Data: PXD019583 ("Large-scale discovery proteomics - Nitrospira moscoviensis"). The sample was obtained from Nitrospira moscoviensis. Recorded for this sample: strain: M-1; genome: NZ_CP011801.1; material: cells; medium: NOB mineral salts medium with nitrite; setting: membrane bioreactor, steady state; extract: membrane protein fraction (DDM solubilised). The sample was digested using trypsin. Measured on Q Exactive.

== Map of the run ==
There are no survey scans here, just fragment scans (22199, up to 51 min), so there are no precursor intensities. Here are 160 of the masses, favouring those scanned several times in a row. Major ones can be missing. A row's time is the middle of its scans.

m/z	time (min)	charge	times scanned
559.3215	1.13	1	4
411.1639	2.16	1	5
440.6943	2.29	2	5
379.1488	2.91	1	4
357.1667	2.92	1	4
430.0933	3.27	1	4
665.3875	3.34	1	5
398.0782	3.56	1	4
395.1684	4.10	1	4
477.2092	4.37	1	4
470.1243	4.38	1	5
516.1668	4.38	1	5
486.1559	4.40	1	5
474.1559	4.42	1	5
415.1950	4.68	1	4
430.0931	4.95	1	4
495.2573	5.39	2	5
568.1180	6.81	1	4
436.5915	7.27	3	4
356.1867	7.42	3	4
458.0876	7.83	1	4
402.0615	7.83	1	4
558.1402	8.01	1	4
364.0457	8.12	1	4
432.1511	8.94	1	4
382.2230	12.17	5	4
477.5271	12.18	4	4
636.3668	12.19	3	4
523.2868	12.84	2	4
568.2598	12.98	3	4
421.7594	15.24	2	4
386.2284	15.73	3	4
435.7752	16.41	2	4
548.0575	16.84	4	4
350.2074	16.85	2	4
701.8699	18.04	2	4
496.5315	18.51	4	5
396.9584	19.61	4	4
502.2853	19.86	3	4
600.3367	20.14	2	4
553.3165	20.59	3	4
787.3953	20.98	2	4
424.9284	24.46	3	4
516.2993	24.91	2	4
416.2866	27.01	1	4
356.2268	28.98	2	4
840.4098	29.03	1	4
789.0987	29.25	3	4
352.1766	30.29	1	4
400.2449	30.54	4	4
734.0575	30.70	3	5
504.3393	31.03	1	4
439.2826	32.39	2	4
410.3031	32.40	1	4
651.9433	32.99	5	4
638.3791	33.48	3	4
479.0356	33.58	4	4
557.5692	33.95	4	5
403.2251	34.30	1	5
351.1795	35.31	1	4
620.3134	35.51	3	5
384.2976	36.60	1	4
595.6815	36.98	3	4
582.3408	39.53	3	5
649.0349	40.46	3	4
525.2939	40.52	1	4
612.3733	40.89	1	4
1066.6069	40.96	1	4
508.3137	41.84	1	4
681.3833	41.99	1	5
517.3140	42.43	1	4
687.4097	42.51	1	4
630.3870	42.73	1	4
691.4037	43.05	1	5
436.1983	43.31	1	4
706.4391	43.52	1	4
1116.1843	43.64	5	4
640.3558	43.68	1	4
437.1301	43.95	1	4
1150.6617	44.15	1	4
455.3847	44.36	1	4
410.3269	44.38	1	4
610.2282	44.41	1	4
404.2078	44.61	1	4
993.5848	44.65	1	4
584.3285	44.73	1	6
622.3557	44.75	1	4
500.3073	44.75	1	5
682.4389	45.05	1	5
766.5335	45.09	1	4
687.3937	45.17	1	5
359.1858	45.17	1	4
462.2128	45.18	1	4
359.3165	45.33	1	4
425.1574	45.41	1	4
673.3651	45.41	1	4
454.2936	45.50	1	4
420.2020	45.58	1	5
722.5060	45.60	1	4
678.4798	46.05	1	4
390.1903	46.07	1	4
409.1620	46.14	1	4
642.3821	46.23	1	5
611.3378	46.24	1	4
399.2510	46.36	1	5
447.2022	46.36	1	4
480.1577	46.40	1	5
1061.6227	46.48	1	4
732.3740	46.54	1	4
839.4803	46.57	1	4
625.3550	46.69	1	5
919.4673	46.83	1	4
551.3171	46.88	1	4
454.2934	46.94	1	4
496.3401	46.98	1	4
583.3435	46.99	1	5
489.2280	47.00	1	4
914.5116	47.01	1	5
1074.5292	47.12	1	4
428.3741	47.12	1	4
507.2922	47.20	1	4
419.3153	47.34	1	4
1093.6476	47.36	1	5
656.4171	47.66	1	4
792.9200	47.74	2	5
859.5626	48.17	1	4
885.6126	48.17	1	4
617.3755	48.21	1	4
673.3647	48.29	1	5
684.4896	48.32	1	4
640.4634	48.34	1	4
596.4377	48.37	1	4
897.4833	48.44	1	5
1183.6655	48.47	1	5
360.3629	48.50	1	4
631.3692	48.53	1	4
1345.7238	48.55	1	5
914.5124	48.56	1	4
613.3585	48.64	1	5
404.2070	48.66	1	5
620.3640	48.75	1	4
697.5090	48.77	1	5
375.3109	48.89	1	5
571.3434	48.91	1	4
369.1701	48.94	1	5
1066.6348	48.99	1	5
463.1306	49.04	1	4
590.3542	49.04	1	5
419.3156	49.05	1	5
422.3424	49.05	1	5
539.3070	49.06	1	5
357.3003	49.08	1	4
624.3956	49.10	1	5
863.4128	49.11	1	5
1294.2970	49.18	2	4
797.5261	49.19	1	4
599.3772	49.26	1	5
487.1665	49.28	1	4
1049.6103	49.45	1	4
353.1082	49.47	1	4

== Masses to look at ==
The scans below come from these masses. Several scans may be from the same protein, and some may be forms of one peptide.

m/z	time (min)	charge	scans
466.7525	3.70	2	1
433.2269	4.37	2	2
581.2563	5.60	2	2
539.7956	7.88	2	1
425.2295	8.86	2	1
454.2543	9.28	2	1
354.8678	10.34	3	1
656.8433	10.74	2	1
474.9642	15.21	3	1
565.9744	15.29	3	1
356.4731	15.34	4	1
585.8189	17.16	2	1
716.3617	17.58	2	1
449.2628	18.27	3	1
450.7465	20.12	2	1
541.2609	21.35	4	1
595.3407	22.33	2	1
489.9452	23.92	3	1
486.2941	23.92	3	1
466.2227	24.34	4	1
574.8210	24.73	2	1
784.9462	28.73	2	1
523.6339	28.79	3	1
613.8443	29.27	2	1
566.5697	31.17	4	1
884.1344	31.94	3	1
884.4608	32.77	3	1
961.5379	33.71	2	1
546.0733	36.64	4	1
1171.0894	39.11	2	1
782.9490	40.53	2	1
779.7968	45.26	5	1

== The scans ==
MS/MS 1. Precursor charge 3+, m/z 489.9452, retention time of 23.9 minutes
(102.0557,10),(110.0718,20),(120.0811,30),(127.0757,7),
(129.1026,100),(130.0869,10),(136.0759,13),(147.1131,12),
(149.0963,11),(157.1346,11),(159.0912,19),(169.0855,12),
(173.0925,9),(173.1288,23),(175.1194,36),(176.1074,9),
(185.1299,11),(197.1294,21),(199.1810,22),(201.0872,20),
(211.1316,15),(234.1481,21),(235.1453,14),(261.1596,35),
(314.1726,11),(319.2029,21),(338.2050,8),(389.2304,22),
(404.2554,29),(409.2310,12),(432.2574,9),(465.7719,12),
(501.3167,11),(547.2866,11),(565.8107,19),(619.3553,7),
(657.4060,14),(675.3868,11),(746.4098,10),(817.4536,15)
Call: (pyro)-QLLAELAAKDKER, 99%
Source protein: Pyruvate:ferredoxin oxidoreductase, beta subunit (porB, A0A0K2G8G1)
Fragment matches:
175.1194: y1
197.1294: a2
565.8107: y10++
817.4536: y7
465.7719: y8++
409.2310: y7++
547.2866: y4
314.1726: int. LAE
675.3868: y5
746.4098: y6
102.0557: immonium E
432.2574: y3
338.2050: b3

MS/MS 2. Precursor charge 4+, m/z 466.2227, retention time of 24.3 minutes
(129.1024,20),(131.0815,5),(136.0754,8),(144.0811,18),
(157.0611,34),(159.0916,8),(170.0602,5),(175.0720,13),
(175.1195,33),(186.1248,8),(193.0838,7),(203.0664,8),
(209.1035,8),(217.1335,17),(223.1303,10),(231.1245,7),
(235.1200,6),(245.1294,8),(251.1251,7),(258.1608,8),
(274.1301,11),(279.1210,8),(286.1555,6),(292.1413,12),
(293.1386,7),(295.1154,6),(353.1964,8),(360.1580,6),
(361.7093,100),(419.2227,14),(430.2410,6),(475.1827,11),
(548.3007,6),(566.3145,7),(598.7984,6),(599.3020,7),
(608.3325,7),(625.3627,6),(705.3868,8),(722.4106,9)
Call: SDGPHATPFDDPFFRR, 90%
Source protein: Putative periplasmic serine endoprotease DegP-like (NITMOv2_3472, A0A0K2GG75)
Fragment matches:
361.7093: y5++
175.1195: y1
217.1335: int. PF-CO
419.2227: y6++
175.0720: a2
292.1413: int. GPH
475.1827: int. PFDD
722.4106: y5
209.1035: int. HA
245.1294: int. PF
203.0664: b2
705.3868: y5-NH3
353.1964: y5-NH3++
608.3325: y4-NH3
599.3020: y9++ 13C
598.7984: y9++
235.1200: int. PH
360.1580: int. PFD
625.3627: y4
548.3007: int. PFFR

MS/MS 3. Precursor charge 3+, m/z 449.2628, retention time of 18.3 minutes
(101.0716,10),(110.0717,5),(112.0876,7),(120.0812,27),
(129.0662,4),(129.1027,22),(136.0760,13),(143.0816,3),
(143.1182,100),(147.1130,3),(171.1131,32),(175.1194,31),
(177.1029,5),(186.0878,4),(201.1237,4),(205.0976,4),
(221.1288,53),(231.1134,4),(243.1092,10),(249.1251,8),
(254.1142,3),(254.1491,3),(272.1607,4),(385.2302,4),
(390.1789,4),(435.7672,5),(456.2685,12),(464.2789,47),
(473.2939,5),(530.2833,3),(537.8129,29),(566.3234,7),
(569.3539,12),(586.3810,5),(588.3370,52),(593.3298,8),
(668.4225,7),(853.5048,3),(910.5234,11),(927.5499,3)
Call: AVTFGGQVLAARR, 99%
Source protein: Putative Outer membrane lipoprotein Slp (NITMOv2_0556, A0A0K2G8S3)
Fragment matches:
143.1182: a2
221.1288: int. TF-CO
588.3370: y11++
464.2789: y9++
171.1131: b2
175.1194: y1
537.8129: y10++
120.0812: immonium F
569.3539: y5-NH3
456.2685: y4-NH3
910.5234: y9-NH3
101.0716: immonium Q
243.1092: int. GGQ
249.1251: int. TF
668.4225: y6-NH3
112.0876: immonium R-NH3
586.3810: y5
435.7672: y8++
177.1029: int. FG-CO
473.2939: y4
205.0976: int. FG
201.1237: int. VT
272.1607: b3
385.2302: y3-NH3
186.0878: int. GQ
390.1789: int. FGGQ
231.1134: int. TF-H2O
927.5499: y9
254.1491: b3-H2O
853.5048: y8-NH3
143.0816: int. AA

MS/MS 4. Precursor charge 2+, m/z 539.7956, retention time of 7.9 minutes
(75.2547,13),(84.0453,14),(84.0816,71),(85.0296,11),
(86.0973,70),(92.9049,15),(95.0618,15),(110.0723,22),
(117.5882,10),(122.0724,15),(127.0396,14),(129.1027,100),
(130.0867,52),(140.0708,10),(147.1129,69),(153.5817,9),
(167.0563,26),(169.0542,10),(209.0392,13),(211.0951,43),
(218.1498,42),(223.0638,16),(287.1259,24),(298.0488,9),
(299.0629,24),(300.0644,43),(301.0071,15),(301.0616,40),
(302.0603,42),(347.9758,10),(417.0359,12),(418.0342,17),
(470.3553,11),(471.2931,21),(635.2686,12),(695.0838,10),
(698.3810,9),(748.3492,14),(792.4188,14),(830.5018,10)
Call: M(ox)TKEELIAK, 99%
Source protein: HU, DNA-binding transcriptional regulator, beta subunit (hupB, A0A0K2G735)
Fragment matches:
129.1027: y1-H2O
84.0816: immonium K-NH3
86.0973: immonium L/I
147.1129: y1
130.0867: y1-NH3
218.1498: y2
748.3492: b6
84.0453: immonium E-H2O
635.2686: b5
830.5018: y7

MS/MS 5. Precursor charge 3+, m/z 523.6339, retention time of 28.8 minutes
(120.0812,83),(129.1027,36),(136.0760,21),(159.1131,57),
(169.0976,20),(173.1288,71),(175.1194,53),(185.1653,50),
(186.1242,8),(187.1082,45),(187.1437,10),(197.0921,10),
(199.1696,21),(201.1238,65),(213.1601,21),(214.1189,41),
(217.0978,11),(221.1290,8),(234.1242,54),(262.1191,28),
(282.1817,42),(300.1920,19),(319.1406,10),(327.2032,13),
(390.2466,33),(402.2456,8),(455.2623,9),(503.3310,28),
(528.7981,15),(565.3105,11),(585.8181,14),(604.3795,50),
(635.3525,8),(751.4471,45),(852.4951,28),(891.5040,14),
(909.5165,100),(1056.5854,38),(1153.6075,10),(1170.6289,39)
Call: VSLVNFGTFTISKR, 99%
Source protein: HU, DNA-binding transcriptional regulator, beta subunit (hupB, A0A0K2G735)
Fragment matches:
909.5165: y8
120.0812: immonium F
173.1288: int. SL-CO
201.1238: int. SL
159.1131: a2
234.1242: int. NF-CO
175.1194: y1
604.3795: y5
185.1653: int. LV-CO
751.4471: y6
187.1082: b2
282.1817: b3-H2O
214.1189: int. VN
1170.6289: y10
1056.5854: y9
390.2466: y3
262.1191: int. NF
503.3310: y4
852.4951: y7
213.1601: int. LV
169.0976: b2-H2O
300.1920: b3
528.7981: y9++
891.5040: y8-H2O
585.8181: y10++
327.2032: int. LVN
319.1406: int. NFG
1153.6075: y10-NH3
455.2623: y8++
186.1242: int. VN-CO
635.3525: y11++

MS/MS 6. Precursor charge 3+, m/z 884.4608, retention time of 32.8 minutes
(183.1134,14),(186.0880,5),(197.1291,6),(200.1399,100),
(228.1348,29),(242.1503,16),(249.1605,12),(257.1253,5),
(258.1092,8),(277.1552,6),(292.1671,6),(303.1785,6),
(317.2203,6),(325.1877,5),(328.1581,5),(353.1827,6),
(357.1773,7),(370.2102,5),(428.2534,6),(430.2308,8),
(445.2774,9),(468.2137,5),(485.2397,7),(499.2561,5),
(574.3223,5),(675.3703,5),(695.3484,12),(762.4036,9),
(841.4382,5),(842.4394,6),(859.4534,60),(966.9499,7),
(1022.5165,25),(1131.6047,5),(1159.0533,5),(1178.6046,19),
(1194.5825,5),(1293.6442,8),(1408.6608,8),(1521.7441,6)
Call: NIEGALQLYKLDN(deam)GVYPSTEQGLK, 98%
Source protein: Type II secretion system core protein G (gspG, A0A0K2GCE2)
Fragment matches:
200.1399: a2
859.4534: y8
228.1348: b2
1022.5165: y9
1178.6046: y11
242.1503: int. LQ
249.1605: int. LY-CO
445.2774: y4
762.4036: y7
258.1092: int. EQ
430.2308: y8++
1293.6442: y12
1408.6608: y13
357.1773: b3
485.2397: b5
428.2534: y4-NH3
277.1552: int. LY
1521.7441: y14
317.2203: y3
292.1671: int. YK
842.4394: y8-H2O 13C
675.3703: y6
574.3223: y5
841.4382: y8-H2O
186.0880: int. QG
468.2137: b5-NH3
370.2102: int. GALQ

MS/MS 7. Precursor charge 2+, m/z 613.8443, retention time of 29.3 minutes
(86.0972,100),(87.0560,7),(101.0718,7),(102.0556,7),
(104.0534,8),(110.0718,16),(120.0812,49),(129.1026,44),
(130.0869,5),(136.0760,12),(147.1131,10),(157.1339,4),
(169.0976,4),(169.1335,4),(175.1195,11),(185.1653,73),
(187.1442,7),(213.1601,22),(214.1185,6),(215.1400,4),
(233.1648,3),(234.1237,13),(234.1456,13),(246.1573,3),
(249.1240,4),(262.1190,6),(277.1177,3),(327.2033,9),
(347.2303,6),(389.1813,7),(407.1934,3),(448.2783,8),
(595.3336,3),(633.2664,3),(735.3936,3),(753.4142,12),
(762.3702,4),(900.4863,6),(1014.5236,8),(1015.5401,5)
Call: LVNFGTFTISK, 99%
Source protein: HU, DNA-binding transcriptional regulator, beta subunit (hupB, A0A0K2G735)
Fragment matches:
86.0972: immonium L/I
185.1653: a2
120.0812: immonium F
129.1026: y1-H2O
213.1601: b2
234.1456: y2
234.1237: int. NF-CO
753.4142: y7
147.1131: y1
327.2033: b3
448.2783: y4
1014.5236: y9
187.1442: int. TI-CO
87.0560: immonium N
214.1185: int. VN
900.4863: y8
347.2303: y3
262.1190: int. NF
130.0869: y1-NH3
249.1240: int. TF
215.1400: int. TI
407.1934: int. GTFT

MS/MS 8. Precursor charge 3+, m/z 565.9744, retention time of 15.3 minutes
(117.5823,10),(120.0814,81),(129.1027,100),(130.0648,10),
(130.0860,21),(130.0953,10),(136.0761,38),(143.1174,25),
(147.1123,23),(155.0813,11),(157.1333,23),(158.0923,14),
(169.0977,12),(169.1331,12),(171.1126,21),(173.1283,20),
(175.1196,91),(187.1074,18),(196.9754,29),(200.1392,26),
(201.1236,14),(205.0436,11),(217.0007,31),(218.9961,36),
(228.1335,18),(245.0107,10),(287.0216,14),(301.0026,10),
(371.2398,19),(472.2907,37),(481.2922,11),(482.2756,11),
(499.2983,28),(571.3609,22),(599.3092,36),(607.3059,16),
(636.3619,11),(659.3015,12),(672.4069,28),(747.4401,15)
Call: NLRVWQREDQPVR, 90%
Source protein: Putative Outer membrane lipoprotein Slp (NITMOv2_0556, A0A0K2G8S3)
Fragment matches:
175.1196: y1
599.3092: b9++
499.2983: y4
200.1392: a2
371.2398: y3
228.1335: b2
607.3059: y9++
158.0923: y1-NH3
482.2756: y4-NH3

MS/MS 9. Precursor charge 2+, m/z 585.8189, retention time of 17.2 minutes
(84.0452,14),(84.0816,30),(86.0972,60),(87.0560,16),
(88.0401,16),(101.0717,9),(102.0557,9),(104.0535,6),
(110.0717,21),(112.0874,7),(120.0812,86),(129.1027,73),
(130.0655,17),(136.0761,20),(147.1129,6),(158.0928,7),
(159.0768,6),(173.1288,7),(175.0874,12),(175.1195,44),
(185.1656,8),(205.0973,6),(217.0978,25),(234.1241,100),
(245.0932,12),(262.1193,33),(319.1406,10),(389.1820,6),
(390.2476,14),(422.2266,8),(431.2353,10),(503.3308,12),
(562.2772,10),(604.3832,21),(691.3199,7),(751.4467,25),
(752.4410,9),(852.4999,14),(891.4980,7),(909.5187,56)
Compared with scan 5, this peptide measures about 398.26 Da lighter. Shared peaks include scan 5's y1, y3, y4, y5, y6, y7 and y8.
Call: NFGTFTISKR, 99%
Source protein: HU, DNA-binding transcriptional regulator, beta subunit (hupB, A0A0K2G735)
Fragment matches:
234.1241: a2
120.0812: immonium F
86.0972: immonium L/I
909.5187: y8
175.1195: y1
262.1193: b2
84.0816: immonium K-NH3
751.4467: y6
604.3832: y5
87.0560: a1
852.4999: y7
390.2476: y3
245.0932: b2-NH3
503.3308: y4
319.1406: b3
112.0874: immonium R-NH3
158.0928: y1-NH3
159.0768: int. GT
205.0973: int. FG

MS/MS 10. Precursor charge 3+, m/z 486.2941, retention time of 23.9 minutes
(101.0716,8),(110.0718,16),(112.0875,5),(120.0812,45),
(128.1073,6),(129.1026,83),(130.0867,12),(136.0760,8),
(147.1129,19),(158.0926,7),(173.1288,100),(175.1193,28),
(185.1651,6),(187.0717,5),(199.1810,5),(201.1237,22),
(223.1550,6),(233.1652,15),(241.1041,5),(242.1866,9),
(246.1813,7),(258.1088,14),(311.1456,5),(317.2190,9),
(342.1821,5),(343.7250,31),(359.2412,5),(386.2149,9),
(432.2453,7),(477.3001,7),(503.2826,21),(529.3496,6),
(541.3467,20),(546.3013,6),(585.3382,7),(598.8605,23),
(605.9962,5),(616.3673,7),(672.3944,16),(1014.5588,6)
Call: LFDKVRLPEIAR, 99%
Source protein: Pyruvate:ferredoxin oxidoreductase, beta subunit (porB, A0A0K2G8G1)
Fragment matches:
120.0812: immonium F
175.1193: y1
598.8605: y10++
541.3467: y9++
672.3944: y11++
233.1652: a2
158.0926: y1-NH3
585.3382: y5
477.3001: y8++
112.0875: immonium R-NH3
359.2412: y3

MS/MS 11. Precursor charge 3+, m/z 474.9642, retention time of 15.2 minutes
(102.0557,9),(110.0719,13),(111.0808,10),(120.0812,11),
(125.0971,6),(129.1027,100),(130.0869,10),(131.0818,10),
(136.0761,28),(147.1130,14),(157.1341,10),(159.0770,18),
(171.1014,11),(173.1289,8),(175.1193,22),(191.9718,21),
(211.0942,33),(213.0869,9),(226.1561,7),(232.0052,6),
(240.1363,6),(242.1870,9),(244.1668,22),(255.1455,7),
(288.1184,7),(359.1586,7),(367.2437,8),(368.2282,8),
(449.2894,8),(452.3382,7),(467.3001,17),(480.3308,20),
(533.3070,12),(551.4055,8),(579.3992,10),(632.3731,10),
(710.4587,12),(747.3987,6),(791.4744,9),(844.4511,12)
Call: TGEALKIPAAKVPK, 90%
Source protein: HU, DNA-binding transcriptional regulator, beta subunit (hupB, A0A0K2G735)
Fragment matches:
129.1027: y1-H2O
244.1668: y2
159.0770: b2
147.1130: y1
710.4587: y7
131.0818: a2
130.0869: y1-NH3
102.0557: immonium E
288.1184: b3
226.1561: y2-H2O
359.1586: b4

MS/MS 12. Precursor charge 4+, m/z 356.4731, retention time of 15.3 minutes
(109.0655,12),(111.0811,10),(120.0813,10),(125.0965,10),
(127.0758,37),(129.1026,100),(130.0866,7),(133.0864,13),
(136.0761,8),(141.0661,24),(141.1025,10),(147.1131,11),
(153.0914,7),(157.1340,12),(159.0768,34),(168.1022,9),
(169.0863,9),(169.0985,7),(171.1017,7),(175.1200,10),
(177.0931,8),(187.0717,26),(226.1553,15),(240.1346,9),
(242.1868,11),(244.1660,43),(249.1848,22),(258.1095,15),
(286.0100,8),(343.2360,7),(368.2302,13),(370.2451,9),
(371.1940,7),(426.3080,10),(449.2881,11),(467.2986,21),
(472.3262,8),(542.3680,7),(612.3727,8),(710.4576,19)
The same neutral mass as scan 11, at another charge and at about the same time. Shared peaks include that scan's b2, y1, y2 and y7.
Call: TGEALKIPAAKVPK, 90%
Source protein: HU, DNA-binding transcriptional regulator, beta subunit (hupB, A0A0K2G735)
Fragment matches:
129.1026: y1-H2O
244.1660: y2
159.0768: b2
141.0661: b2-H2O
467.2986: int. PAAKV
710.4576: y7
258.1095: int. GEA
226.1553: y2-H2O
368.2302: int. PAAK
147.1131: y1
426.3080: int. ALKI
240.1346: int. PAA
370.2451: int. AAKV
343.2360: y3
542.3680: y5
130.0866: y1-NH3
371.1940: int. GEAL

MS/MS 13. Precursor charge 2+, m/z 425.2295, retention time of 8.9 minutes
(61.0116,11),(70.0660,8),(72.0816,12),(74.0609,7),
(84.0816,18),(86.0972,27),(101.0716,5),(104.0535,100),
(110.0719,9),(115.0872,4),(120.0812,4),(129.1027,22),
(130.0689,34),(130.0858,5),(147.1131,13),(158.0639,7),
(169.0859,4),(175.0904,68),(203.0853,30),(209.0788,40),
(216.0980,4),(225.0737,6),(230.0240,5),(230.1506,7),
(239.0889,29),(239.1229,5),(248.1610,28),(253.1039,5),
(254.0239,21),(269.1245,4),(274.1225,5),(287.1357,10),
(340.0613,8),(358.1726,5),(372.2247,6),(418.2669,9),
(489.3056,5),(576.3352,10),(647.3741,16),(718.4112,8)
Call: MAASAGITK, 99%
Source protein: HU, DNA-binding transcriptional regulator, beta subunit (hupB, A0A0K2G735)
Fragment matches:
104.0535: immonium M
175.0904: a2
203.0853: b2
248.1610: y2
86.0972: immonium L/I
129.1027: y1-H2O
84.0816: immonium K-NH3
647.3741: y7
147.1131: y1
576.3352: y6
287.1357: int. ASAG
418.2669: y4
718.4112: y8
230.1506: y2-H2O
74.0609: immonium T
130.0858: y1-NH3
489.3056: y5
274.1225: b3
216.0980: int. SAG

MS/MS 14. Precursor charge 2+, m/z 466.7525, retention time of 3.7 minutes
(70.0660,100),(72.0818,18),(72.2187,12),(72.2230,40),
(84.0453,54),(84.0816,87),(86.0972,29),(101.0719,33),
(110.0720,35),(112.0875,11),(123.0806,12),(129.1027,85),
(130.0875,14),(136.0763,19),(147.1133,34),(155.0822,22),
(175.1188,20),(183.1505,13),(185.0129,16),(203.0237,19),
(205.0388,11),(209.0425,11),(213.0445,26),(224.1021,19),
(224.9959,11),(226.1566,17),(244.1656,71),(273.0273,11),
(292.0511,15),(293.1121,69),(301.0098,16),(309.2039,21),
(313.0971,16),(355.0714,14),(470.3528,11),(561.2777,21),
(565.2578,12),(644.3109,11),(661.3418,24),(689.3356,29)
Call: RFEQQPK, 90%
Source protein: Putative periplasmic serine endoprotease DegP-like (NITMOv2_3472, A0A0K2GG75)
Fragment matches:
70.0660: immonium P
84.0816: immonium K-NH3
129.1027: y1-H2O
244.1656: y2
84.0453: immonium E-H2O
147.1133: y1
101.0719: immonium Q
689.3356: b5
661.3418: a5
561.2777: b4
226.1566: y2-H2O
130.0875: y1-NH3
112.0875: immonium R-NH3

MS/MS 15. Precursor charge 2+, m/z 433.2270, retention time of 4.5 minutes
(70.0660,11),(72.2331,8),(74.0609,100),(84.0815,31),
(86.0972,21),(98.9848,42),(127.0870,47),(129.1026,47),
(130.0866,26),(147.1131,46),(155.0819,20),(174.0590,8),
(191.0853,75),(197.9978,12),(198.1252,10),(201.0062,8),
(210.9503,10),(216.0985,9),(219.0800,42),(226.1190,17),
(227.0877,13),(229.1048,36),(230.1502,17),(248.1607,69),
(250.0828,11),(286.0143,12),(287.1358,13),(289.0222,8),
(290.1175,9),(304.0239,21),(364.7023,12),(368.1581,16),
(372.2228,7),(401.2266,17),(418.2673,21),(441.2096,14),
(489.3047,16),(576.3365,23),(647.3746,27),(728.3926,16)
Against scan 13, this peptide measures about 16.00 Da heavier. Shared peaks include that scan's y1, y2, y4, y5, y6 and y7. Moved by the same mass: scan 13's b2 to 219.0800, b3 to 290.1175.
Call: M(ox)AASAGITK, 99%
Source protein: HU, DNA-binding transcriptional regulator, beta subunit (hupB, A0A0K2G735)
Fragment matches:
74.0609: immonium T
191.0853: a2
248.1607: y2
129.1026: y1-H2O
147.1131: y1
219.0800: b2
84.0815: immonium K-NH3
647.3746: y7
130.0866: y1-NH3
576.3365: y6
418.2673: y4
86.0972: immonium L/I
155.0819: b2-CH4SO
226.1190: b3-CH4SO
230.1502: y2-H2O
401.2266: p-CH4SO++
489.3047: y5
441.2096: b6-CH4SO
287.1358: int. ASAG
290.1175: b3
216.0985: int. SAG

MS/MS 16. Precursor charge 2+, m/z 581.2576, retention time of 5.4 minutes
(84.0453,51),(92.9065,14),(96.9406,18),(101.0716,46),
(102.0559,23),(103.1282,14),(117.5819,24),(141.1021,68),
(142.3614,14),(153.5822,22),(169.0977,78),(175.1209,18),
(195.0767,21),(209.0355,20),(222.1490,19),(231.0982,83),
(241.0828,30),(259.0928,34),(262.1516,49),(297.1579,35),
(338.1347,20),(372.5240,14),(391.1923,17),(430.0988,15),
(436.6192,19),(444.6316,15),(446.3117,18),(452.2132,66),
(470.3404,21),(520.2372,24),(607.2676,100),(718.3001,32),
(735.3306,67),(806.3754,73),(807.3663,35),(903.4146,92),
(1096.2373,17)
Call: EEPAQSEESR, 99%
Source protein: Iron(III) dicitrate transport protein FecA (fecA, A0A0K2G9R9)
Fragment matches:
607.2676: y5
903.4146: y8
231.0982: a2
169.0977: int. PA
806.3754: y7
141.1021: int. PA-CO
735.3306: y6
452.2132: y8++
84.0453: immonium E-H2O
262.1516: y2
101.0716: immonium Q
297.1579: int. PAQ
259.0928: b2
718.3001: y6-NH3
241.0828: b2-H2O
520.2372: y4
102.0559: a1
338.1347: b3-H2O
175.1209: y1
391.1923: y3

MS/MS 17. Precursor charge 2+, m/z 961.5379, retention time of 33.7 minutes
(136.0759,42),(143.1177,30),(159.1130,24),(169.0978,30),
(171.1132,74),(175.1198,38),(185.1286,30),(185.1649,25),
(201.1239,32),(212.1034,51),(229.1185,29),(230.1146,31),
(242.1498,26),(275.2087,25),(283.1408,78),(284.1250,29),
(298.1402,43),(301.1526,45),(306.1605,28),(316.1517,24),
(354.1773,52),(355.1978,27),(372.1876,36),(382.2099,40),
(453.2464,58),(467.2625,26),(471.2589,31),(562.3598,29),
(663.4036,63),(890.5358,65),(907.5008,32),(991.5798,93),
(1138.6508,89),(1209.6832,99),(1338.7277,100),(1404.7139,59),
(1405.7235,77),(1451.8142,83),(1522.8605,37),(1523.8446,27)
Call: VAAGTALEAFTGAVTSSLKK, 99%
Source protein: HU, DNA-binding transcriptional regulator, beta subunit (hupB, A0A0K2G735)
Fragment matches:
1338.7277: y13
1209.6832: y12
991.5798: y10
1138.6508: y11
1451.8142: y14
171.1132: b2
890.5358: y9
663.4036: y6
453.2464: b6-H2O
212.1034: int. AGT-H2O
301.1526: int. AAGT
382.2099: b5-H2O
1522.8605: y15
201.1239: int. VT
230.1146: int. AGT
471.2589: b6
185.1286: int. AL
143.1177: a2
562.3598: y5
242.1498: b3
275.2087: y2

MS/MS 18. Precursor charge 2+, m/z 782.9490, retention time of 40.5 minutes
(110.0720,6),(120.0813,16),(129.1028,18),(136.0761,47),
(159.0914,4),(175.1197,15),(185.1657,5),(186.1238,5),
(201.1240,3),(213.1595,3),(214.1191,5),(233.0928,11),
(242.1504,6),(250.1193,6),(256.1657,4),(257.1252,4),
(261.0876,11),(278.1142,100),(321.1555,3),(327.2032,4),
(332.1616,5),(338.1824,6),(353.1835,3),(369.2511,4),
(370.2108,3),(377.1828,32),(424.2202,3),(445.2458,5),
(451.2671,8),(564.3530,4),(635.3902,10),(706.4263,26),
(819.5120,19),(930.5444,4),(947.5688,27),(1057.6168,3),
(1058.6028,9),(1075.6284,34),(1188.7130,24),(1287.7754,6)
Call: YNVLQQIAALLYR, 99%
Source protein: NAD-dependent aldehyde dehydrogenase (NITMOv2_4299, A0A0K2GIB6)
Fragment matches:
278.1142: b2
136.0761: immonium Y
1075.6284: y9
377.1828: b3
947.5688: y8
706.4263: y6
1188.7130: y10
819.5120: y7
175.1197: y1
261.0876: b2-NH3
635.3902: y5
1058.6028: y9-NH3
451.2671: y3
1287.7754: y11
250.1193: a2
242.1504: int. LQ
338.1824: y2
185.1657: int. VL-CO
214.1191: int. NV
186.1238: int. NV-CO
564.3530: y4
930.5444: y8-NH3
256.1657: int. IAA
327.2032: int. NVL
257.1252: int. QQ
369.2511: int. IAAL
213.1595: int. VL
370.2108: int. LQQ
321.1555: y2-NH3

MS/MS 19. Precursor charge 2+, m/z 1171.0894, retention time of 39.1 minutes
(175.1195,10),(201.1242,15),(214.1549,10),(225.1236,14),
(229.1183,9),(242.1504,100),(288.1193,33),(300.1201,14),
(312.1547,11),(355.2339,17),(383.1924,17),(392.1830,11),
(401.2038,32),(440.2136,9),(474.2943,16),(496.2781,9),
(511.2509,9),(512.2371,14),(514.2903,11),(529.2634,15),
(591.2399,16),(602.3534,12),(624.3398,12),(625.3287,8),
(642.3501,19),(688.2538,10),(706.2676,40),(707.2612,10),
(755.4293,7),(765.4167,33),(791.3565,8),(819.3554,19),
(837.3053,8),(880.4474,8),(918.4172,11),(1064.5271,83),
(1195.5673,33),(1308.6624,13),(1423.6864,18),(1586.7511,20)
Call: IQISEALYDIMPSDYQDLVK, 99%
Source protein: Pyruvate:ferredoxin oxidoreductase, beta subunit (porB, A0A0K2G8G1)
Fragment matches:
242.1504: b2
1064.5271: y9
706.2676: int. PSDYQD
1195.5673: y10
765.4167: y6
288.1193: int. SEA
401.2038: int. ISEA
1586.7511: y13
642.3501: b6
1423.6864: y12
355.2339: b3
591.2399: int. PSDYQ
474.2943: y4
201.1242: int. IS
225.1236: b2-NH3
300.1201: int. PSD
1308.6624: y11
624.3398: b6-H2O
602.3534: y5
392.1830: int. LYD
214.1549: a2
229.1183: int. DI
625.3287: b6-NH3
880.4474: y7
755.4293: b7

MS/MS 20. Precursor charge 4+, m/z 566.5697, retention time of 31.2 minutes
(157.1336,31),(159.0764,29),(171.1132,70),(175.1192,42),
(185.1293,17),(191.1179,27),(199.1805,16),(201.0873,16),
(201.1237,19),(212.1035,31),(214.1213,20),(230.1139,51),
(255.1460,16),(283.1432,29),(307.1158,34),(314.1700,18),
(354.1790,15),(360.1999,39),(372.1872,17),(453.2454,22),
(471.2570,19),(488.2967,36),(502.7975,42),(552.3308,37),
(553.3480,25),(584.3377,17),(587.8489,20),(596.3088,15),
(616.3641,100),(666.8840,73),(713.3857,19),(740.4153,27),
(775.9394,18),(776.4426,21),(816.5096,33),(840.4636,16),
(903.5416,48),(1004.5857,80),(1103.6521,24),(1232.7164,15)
Compared with scan 17, this peptide measures about 341.19 Da heavier. Recurring here: that scan's b2 and b6. Shifted by that mass: scan 17's y5 to 903.5416 (y8 here), y6 to 1004.5857 (y9 here).
Call: VAAGTALEAFTGAVTSSLKKGQR, 99%
Source protein: HU, DNA-binding transcriptional regulator, beta subunit (hupB, A0A0K2G735)
Fragment matches:
616.3641: y12++
1004.5857: y9
666.8840: y13++
171.1132: b2
230.1139: int. AGT
903.5416: y8
175.1192: y1
502.7975: y9++
360.1999: y3
552.3308: y10++
488.2967: y4
816.5096: y7
157.1336: int. AL-CO
212.1035: int. AGT-H2O
159.0764: int. GT
740.4153: y14++
1103.6521: y10
453.2454: b6-H2O
776.4426: y15++ 13C
587.8489: y11++
201.1237: int. VT
471.2570: b6
713.3857: b8
775.9394: y15++
314.1700: int. ALE
185.1293: int. AL
584.3377: b7
201.0873: int. EA
840.4636: y16++

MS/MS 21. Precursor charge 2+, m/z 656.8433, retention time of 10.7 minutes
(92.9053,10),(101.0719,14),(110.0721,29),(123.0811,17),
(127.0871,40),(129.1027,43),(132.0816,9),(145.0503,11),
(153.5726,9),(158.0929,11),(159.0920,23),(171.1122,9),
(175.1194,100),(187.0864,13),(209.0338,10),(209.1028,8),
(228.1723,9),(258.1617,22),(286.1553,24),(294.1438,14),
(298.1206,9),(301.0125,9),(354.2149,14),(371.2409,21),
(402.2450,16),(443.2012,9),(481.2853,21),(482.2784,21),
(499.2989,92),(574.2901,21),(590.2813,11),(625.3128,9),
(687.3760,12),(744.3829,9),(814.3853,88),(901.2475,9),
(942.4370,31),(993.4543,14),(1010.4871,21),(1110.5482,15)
Against scan 8, this peptide measures about 383.23 Da lighter. The peaks in common include scan 8's y1, y3 and y4.
Call: VWQREDQPVR, 90%
Source protein: Putative Outer membrane lipoprotein Slp (NITMOv2_0556, A0A0K2G8S3)
Fragment matches:
175.1194: y1
499.2989: y4
814.3853: b6
942.4370: b7
286.1553: b2
159.0920: immonium W
258.1617: a2
371.2409: y3
481.2853: y4-H2O
101.0719: immonium Q
354.2149: y3-NH3
158.0929: y1-NH3

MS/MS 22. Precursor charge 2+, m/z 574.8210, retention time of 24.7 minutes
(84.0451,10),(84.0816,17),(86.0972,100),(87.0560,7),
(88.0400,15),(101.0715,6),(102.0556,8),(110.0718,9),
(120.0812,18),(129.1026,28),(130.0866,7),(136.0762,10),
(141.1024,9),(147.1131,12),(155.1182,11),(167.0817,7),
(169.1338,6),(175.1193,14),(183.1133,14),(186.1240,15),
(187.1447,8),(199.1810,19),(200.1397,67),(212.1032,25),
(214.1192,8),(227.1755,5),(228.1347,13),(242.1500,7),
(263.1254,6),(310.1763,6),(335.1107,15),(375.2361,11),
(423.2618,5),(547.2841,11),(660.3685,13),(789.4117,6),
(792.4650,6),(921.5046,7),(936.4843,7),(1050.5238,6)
Call: NIEGALQLYK, 99%
Source protein: Type II secretion system core protein G (gspG, A0A0K2GCE2)
Fragment matches:
86.0972: immonium L/I
200.1397: a2
129.1026: y1-H2O
84.0816: immonium K-NH3
228.1347: b2
147.1131: y1
136.0762: immonium Y
84.0451: immonium E-H2O
102.0556: immonium E
921.5046: y8
130.0866: y1-NH3
242.1500: int. LQ
87.0560: a1
792.4650: y7
310.1763: y2
101.0715: immonium Q
423.2618: y3

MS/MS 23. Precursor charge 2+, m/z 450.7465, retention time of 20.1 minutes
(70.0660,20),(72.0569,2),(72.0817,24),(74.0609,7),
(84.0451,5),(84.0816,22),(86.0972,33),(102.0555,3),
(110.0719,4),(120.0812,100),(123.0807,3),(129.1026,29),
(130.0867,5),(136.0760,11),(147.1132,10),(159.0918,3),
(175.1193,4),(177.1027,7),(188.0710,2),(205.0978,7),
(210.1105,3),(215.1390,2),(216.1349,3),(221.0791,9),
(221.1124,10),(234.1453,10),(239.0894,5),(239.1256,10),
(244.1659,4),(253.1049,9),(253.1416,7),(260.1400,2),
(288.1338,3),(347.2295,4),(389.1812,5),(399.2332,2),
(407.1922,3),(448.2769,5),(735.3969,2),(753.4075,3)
Relative to scan 7, the neutral mass is about 326.20 Da lighter. Shared peaks include scan 7's y1, y2, y3 and y4.
Call: FGTFTISK, 95%
Source protein: HU, DNA-binding transcriptional regulator, beta subunit (hupB, A0A0K2G735)
Fragment matches:
120.0812: immonium F
86.0972: immonium L/I
129.1026: y1-H2O
84.0816: immonium K-NH3
234.1453: y2
147.1132: y1
205.0978: b2
74.0609: immonium T
177.1027: a2
130.0867: y1-NH3
448.2769: y4
347.2295: y3
407.1922: int. GTFT
216.1349: y2-H2O
288.1338: b3-H2O
215.1390: int. TI

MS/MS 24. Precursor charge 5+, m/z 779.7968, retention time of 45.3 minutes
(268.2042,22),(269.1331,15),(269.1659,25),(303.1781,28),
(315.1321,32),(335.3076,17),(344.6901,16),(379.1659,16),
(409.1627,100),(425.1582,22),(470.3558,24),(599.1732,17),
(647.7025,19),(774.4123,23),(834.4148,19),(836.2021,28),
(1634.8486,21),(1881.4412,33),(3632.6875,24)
Call: no reliable match

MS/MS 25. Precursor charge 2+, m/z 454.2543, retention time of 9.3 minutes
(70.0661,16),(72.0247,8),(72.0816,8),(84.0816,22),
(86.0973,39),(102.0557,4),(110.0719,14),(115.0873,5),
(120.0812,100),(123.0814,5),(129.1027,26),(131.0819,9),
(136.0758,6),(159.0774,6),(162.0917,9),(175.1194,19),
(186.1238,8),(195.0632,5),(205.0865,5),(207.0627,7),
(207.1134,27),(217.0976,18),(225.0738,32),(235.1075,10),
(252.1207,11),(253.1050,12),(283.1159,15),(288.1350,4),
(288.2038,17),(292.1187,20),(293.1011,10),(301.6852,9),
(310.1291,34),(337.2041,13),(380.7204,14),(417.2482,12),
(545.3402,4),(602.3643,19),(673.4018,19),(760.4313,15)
Call: FSAGKELR, 99%
Source protein: HU, DNA-binding transcriptional regulator, beta subunit (hupB, A0A0K2G735)
Fragment matches:
120.0812: immonium F
86.0973: immonium L/I
207.1134: a2
84.0816: immonium K-NH3
602.3643: y5
673.4018: y6
175.1194: y1
217.0976: b2-H2O
288.2038: y2
760.4313: y7
380.7204: y7++
337.2041: y6++
417.2482: y3
235.1075: b2
131.0819: int. SA-CO
301.6852: y5++
186.1238: int. GK
159.0774: int. SA
102.0557: immonium E
288.1350: b3-H2O
545.3402: y4

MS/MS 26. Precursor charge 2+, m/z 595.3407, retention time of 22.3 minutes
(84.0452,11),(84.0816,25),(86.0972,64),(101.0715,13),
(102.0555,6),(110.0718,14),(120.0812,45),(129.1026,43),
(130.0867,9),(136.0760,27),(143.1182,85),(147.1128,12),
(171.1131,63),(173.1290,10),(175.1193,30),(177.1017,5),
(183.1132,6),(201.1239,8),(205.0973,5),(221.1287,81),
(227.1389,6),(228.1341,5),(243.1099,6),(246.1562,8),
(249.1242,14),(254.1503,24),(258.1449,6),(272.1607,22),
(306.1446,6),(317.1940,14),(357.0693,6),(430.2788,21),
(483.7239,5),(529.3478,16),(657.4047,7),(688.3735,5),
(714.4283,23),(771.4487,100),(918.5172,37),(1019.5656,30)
Compared with scan 3, this peptide measures about 156.10 Da lighter. The peaks in common include scan 3's b2, b3 and y1. Shifted by that mass: scan 3's y4 to 317.1940 (y3 here), y5 to 430.2788 (y4 here), y9 to 771.4487 (y8 here).
Call: AVTFGGQVLAAR, 99%
Source protein: Putative Outer membrane lipoprotein Slp (NITMOv2_0556, A0A0K2G8S3)
Fragment matches:
771.4487: y8
143.1182: a2
221.1287: int. TF-CO
86.0972: immonium L/I
171.1131: b2
120.0812: immonium F
918.5172: y9
175.1193: y1
1019.5656: y10
254.1503: b3-H2O
714.4283: y7
272.1607: b3
430.2788: y4
529.3478: y5
317.1940: y3
249.1242: int. TF
101.0715: immonium Q
84.0452: immonium Q-NH3
173.1290: int. VT-CO
201.1239: int. VT
246.1562: y2
657.4047: y6
243.1099: int. GGQ
306.1446: int. TFG
183.1132: int. VT-H2O
205.0973: int. FG
228.1341: int. QV
177.1017: int. FG-CO

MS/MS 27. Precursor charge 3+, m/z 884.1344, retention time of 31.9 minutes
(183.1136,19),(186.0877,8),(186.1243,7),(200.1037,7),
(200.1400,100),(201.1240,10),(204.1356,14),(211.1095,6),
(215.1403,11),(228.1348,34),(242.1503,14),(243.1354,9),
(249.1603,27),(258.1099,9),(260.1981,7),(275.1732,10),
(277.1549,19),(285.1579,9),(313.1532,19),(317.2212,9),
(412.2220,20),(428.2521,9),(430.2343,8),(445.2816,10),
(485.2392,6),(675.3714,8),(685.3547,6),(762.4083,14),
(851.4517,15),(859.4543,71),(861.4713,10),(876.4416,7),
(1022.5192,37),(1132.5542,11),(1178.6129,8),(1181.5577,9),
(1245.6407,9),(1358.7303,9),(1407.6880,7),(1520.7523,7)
Relative to scan 6, the neutral mass is about 0.98 Da lighter. Shared peaks include scan 6's y3, y4, y6, y7, y8, y8++, y9 and y11. Shifted by that mass: scan 6's y13 to 1407.6880, y14 to 1520.7523.
Call: NIEGALQLYKLDNGVYPSTEQGLK, 99%
Source protein: Type II secretion system core protein G (gspG, A0A0K2GCE2)
Fragment matches:
200.1400: a2
859.4543: y8
1022.5192: y9
228.1348: b2
249.1603: int. LY-CO
277.1549: int. LY
762.4083: y7
242.1503: int. LQ
215.1403: int. IE-CO
445.2816: y4
317.2212: y3
258.1099: int. EQ
1358.7303: b12
428.2521: y4-NH3
243.1354: int. IE
675.3714: y6
430.2343: y8++
186.0877: int. QG
1178.6129: y11
1407.6880: y13
1520.7523: y14
260.1981: y2
211.1095: b2-NH3
485.2392: b5

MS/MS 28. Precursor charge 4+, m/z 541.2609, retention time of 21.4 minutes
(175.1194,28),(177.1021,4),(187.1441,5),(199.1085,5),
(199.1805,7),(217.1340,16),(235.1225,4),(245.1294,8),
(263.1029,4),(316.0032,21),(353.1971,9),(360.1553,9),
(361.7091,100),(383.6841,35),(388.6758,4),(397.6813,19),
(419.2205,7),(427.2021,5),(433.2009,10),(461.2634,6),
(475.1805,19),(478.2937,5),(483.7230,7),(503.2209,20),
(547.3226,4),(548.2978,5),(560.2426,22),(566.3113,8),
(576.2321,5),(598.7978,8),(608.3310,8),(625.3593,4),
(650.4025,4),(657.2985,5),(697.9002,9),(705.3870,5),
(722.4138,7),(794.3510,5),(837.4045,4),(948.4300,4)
Compared with scan 2, the neutral mass is about 300.15 Da heavier. Shared peaks include scan 2's y1, y4, y5, y5++, y6++ and y9++. Moved by the same mass: that scan's b2 to 503.2209 (b5 here).
Call: SGRSDGPHATPFDDPFFRR, 99%
Source protein: Putative periplasmic serine endoprotease DegP-like (NITMOv2_3472, A0A0K2GG75)
Fragment matches:
361.7091: y5++
175.1194: y1
560.2426: b6
503.2209: b5
397.6813: b8++
475.1805: int. PFDD
217.1340: int. PF-CO
433.2009: b9++
353.1971: y5-NH3++
360.1553: int. PFD
245.1294: int. PF
608.3310: y4-NH3
598.7978: y9++
722.4138: y5
419.2205: y6++
483.7230: b10++
461.2634: y3-NH3
705.3870: y5-NH3
794.3510: b8
657.2985: b7
199.1085: int. TP
478.2937: y3
548.2978: int. PFFR
625.3593: y4
263.1029: int. FD
388.6758: b8-H2O++
948.4300: b10-H2O

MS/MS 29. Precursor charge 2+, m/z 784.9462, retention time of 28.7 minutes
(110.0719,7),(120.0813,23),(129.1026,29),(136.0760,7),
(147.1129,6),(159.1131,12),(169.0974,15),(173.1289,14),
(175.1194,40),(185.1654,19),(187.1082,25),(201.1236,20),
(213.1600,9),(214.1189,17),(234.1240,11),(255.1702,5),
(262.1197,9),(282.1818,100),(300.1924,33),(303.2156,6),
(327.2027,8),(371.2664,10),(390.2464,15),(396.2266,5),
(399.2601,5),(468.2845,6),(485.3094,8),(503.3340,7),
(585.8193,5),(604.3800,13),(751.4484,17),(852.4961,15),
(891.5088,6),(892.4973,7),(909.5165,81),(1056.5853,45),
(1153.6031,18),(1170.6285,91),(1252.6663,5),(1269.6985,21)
The same neutral mass as scan 5, in a different charge state and at about the same time. The peaks in common include that scan's y4, y5, y6, y7, y8, y9, y10 and y10++.
Call: VSLVNFGTFTISKR, 99%
Source protein: HU, DNA-binding transcriptional regulator, beta subunit (hupB, A0A0K2G735)
Fragment matches:
282.1818: b3-H2O
1170.6285: y10
909.5165: y8
1056.5853: y9
175.1194: y1
300.1924: b3
187.1082: b2
120.0813: immonium F
1269.6985: y11
201.1236: int. SL
185.1654: int. LV-CO
1153.6031: y10-NH3
751.4484: y6
214.1189: int. VN
852.4961: y7
390.2464: y3
169.0974: b2-H2O
173.1289: int. SL-CO
604.3800: y5
159.1131: a2
234.1240: int. NF-CO
371.2664: a4
262.1197: int. NF
213.1600: int. LV
327.2027: int. LVN
503.3340: y4
892.4973: y8-NH3
891.5088: y8-H2O
303.2156: y2
1252.6663: y11-NH3
399.2601: b4
585.8193: y10++

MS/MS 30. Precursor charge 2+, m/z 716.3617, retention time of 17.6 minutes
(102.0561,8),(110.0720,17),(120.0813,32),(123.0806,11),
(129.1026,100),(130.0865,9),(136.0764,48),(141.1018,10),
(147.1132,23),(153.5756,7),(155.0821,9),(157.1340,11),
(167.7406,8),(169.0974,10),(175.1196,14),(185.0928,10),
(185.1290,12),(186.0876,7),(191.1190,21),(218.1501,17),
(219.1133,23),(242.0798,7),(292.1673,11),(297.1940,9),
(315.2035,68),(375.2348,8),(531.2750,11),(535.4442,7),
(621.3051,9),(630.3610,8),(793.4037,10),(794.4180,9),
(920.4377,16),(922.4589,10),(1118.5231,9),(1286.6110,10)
Call: FAYKEYVSEPAK, 99%
Source protein: Pyruvate:ferredoxin oxidoreductase, beta subunit (porB, A0A0K2G8G1)
Fragment matches:
129.1026: y1-H2O
315.2035: y3
136.0764: immonium Y
120.0813: immonium F
219.1133: b2
147.1132: y1
191.1190: a2
218.1501: y2
292.1673: int. YK
531.2750: y5
922.4589: y8
141.1018: int. PA-CO
169.0974: int. PA
793.4037: y7
297.1940: y3-H2O
621.3051: b5-H2O
130.0865: y1-NH3
102.0561: immonium E

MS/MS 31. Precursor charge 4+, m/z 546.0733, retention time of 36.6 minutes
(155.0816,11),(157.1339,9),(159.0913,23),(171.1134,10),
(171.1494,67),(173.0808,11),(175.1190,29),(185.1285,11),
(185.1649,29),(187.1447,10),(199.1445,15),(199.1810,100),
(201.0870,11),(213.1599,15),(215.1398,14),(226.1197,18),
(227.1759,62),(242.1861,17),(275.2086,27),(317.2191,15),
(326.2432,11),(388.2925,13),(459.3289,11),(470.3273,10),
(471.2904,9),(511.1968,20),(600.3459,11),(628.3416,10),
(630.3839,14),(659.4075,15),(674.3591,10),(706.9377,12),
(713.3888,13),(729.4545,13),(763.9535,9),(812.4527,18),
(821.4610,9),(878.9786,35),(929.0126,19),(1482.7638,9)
Call: ILVVDDDAVARELLAEALKK, 90%
Source protein: Acetoacetate metabolism regulatory protein AtoC (atoC, A0A0K2G9H9)
Fragment matches:
199.1810: a2
171.1494: int. VV-CO
227.1759: b2
878.9786: y16++
185.1649: int. LV-CO
275.2086: y2
812.4527: y15-H2O++
242.1861: int. LK
199.1445: int. VV
213.1599: int. LV
659.4075: y6
388.2925: y3
326.2432: b3
201.0870: int. AE
185.1285: int. LA
459.3289: y4
171.1134: int. AV
821.4610: y15++
157.1339: int. LA-CO
471.2904: y13+++
763.9535: y14++

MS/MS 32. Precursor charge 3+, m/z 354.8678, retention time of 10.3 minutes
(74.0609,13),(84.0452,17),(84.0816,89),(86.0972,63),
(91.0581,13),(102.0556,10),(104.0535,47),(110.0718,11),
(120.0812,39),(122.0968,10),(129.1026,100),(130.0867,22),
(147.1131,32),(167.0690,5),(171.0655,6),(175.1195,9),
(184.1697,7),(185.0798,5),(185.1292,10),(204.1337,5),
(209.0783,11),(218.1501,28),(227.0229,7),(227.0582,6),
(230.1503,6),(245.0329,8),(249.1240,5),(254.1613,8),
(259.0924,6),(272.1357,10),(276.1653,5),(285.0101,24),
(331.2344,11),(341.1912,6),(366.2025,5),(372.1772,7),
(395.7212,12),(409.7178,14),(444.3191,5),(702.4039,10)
Call: MTKEELIAK, 99%
Source protein: HU, DNA-binding transcriptional regulator, beta subunit (hupB, A0A0K2G735)
Fragment matches:
129.1026: y1-H2O
84.0816: immonium K-NH3
86.0972: immonium L/I
104.0535: immonium M
147.1131: y1
218.1501: y2
130.0867: y1-NH3
84.0452: immonium E-H2O
74.0609: y1++
331.2344: y3
702.4039: y6
102.0556: immonium E
372.1772: int. EEL
444.3191: y4

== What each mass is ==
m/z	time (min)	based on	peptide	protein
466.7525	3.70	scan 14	RFEQQPK	Putative periplasmic serine endoprotease DegP-like (A0A0K2GG75)
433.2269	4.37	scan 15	M(ox)AASAGITK	hupB
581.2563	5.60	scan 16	EEPAQSEESR	fecA
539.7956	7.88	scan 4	M(ox)TKEELIAK	hupB
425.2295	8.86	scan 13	MAASAGITK	hupB
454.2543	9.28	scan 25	FSAGKELR	hupB
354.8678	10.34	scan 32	MTKEELIAK	hupB
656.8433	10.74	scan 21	VWQREDQPVR	Putative Outer membrane lipoprotein Slp (A0A0K2G8S3)
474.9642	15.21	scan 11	TGEALKIPAAKVPK	hupB
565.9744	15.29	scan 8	NLRVWQREDQPVR	Putative Outer membrane lipoprotein Slp (A0A0K2G8S3)
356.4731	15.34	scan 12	TGEALKIPAAKVPK	hupB
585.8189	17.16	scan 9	NFGTFTISKR	hupB
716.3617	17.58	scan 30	FAYKEYVSEPAK	porB
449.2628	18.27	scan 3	AVTFGGQVLAARR	Putative Outer membrane lipoprotein Slp (A0A0K2G8S3)
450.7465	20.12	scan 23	FGTFTISK	hupB
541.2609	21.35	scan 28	SGRSDGPHATPFDDPFFRR	Putative periplasmic serine endoprotease DegP-like (A0A0K2GG75)
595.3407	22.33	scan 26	AVTFGGQVLAAR	Putative Outer membrane lipoprotein Slp (A0A0K2G8S3)
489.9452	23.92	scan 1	(pyro)-QLLAELAAKDKER	porB
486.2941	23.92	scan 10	LFDKVRLPEIAR	porB
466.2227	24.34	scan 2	SDGPHATPFDDPFFRR	Putative periplasmic serine endoprotease DegP-like (A0A0K2GG75)
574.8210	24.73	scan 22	NIEGALQLYK	gspG
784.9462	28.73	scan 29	VSLVNFGTFTISKR	hupB
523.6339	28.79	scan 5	VSLVNFGTFTISKR	hupB
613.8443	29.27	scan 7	LVNFGTFTISK	hupB
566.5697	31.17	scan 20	VAAGTALEAFTGAVTSSLKKGQR	hupB
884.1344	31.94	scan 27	NIEGALQLYKLDNGVYPSTEQGLK	gspG
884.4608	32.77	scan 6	NIEGALQLYKLDN(deam)GVYPSTEQGLK	gspG
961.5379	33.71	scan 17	VAAGTALEAFTGAVTSSLKK	hupB
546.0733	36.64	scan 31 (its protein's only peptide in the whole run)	ILVVDDDAVARELLAEALKK	atoC (rests on one peptide)
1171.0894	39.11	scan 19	IQISEALYDIMPSDYQDLVK	porB
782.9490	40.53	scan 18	YNVLQQIAALLYR	NAD-dependent aldehyde dehydrogenase (A0A0K2GIB6)
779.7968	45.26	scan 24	unassigned	-

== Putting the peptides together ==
- Scans 1, 10, 19 and 30: 4 peptides of Pyruvate:ferredoxin oxidoreductase, beta subunit (porB, A0A0K2G8G1). These scans cover residues 6-25, 186-197 and 265-289 of its 302 residues.
- Scans 2, 14 and 28: 3 peptides of Putative periplasmic serine endoprotease DegP-like (NITMOv2_3472, A0A0K2GG75). These scans cover residues 93-111 and 120-126 of its 513 residues.
- Scans 3, 8, 21 and 26: 4 peptides of Putative Outer membrane lipoprotein Slp (NITMOv2_0556, A0A0K2G8S3). These scans cover residues 51-63 and 141-153 of its 176 residues.
- Scans 4, 5, 7, 9, 11, 12, 13, 15, 17, 20, 23, 25, 29 and 32: 10 peptides of HU, DNA-binding transcriptional regulator, beta subunit (hupB, A0A0K2G735). These scans cover residues 1-55 and 65-86 of its 90 residues.
- Scans 6, 22 and 27: 2 peptides of Type II secretion system core protein G (gspG, A0A0K2GCE2). These scans cover residues 83-106 of its 178 residues.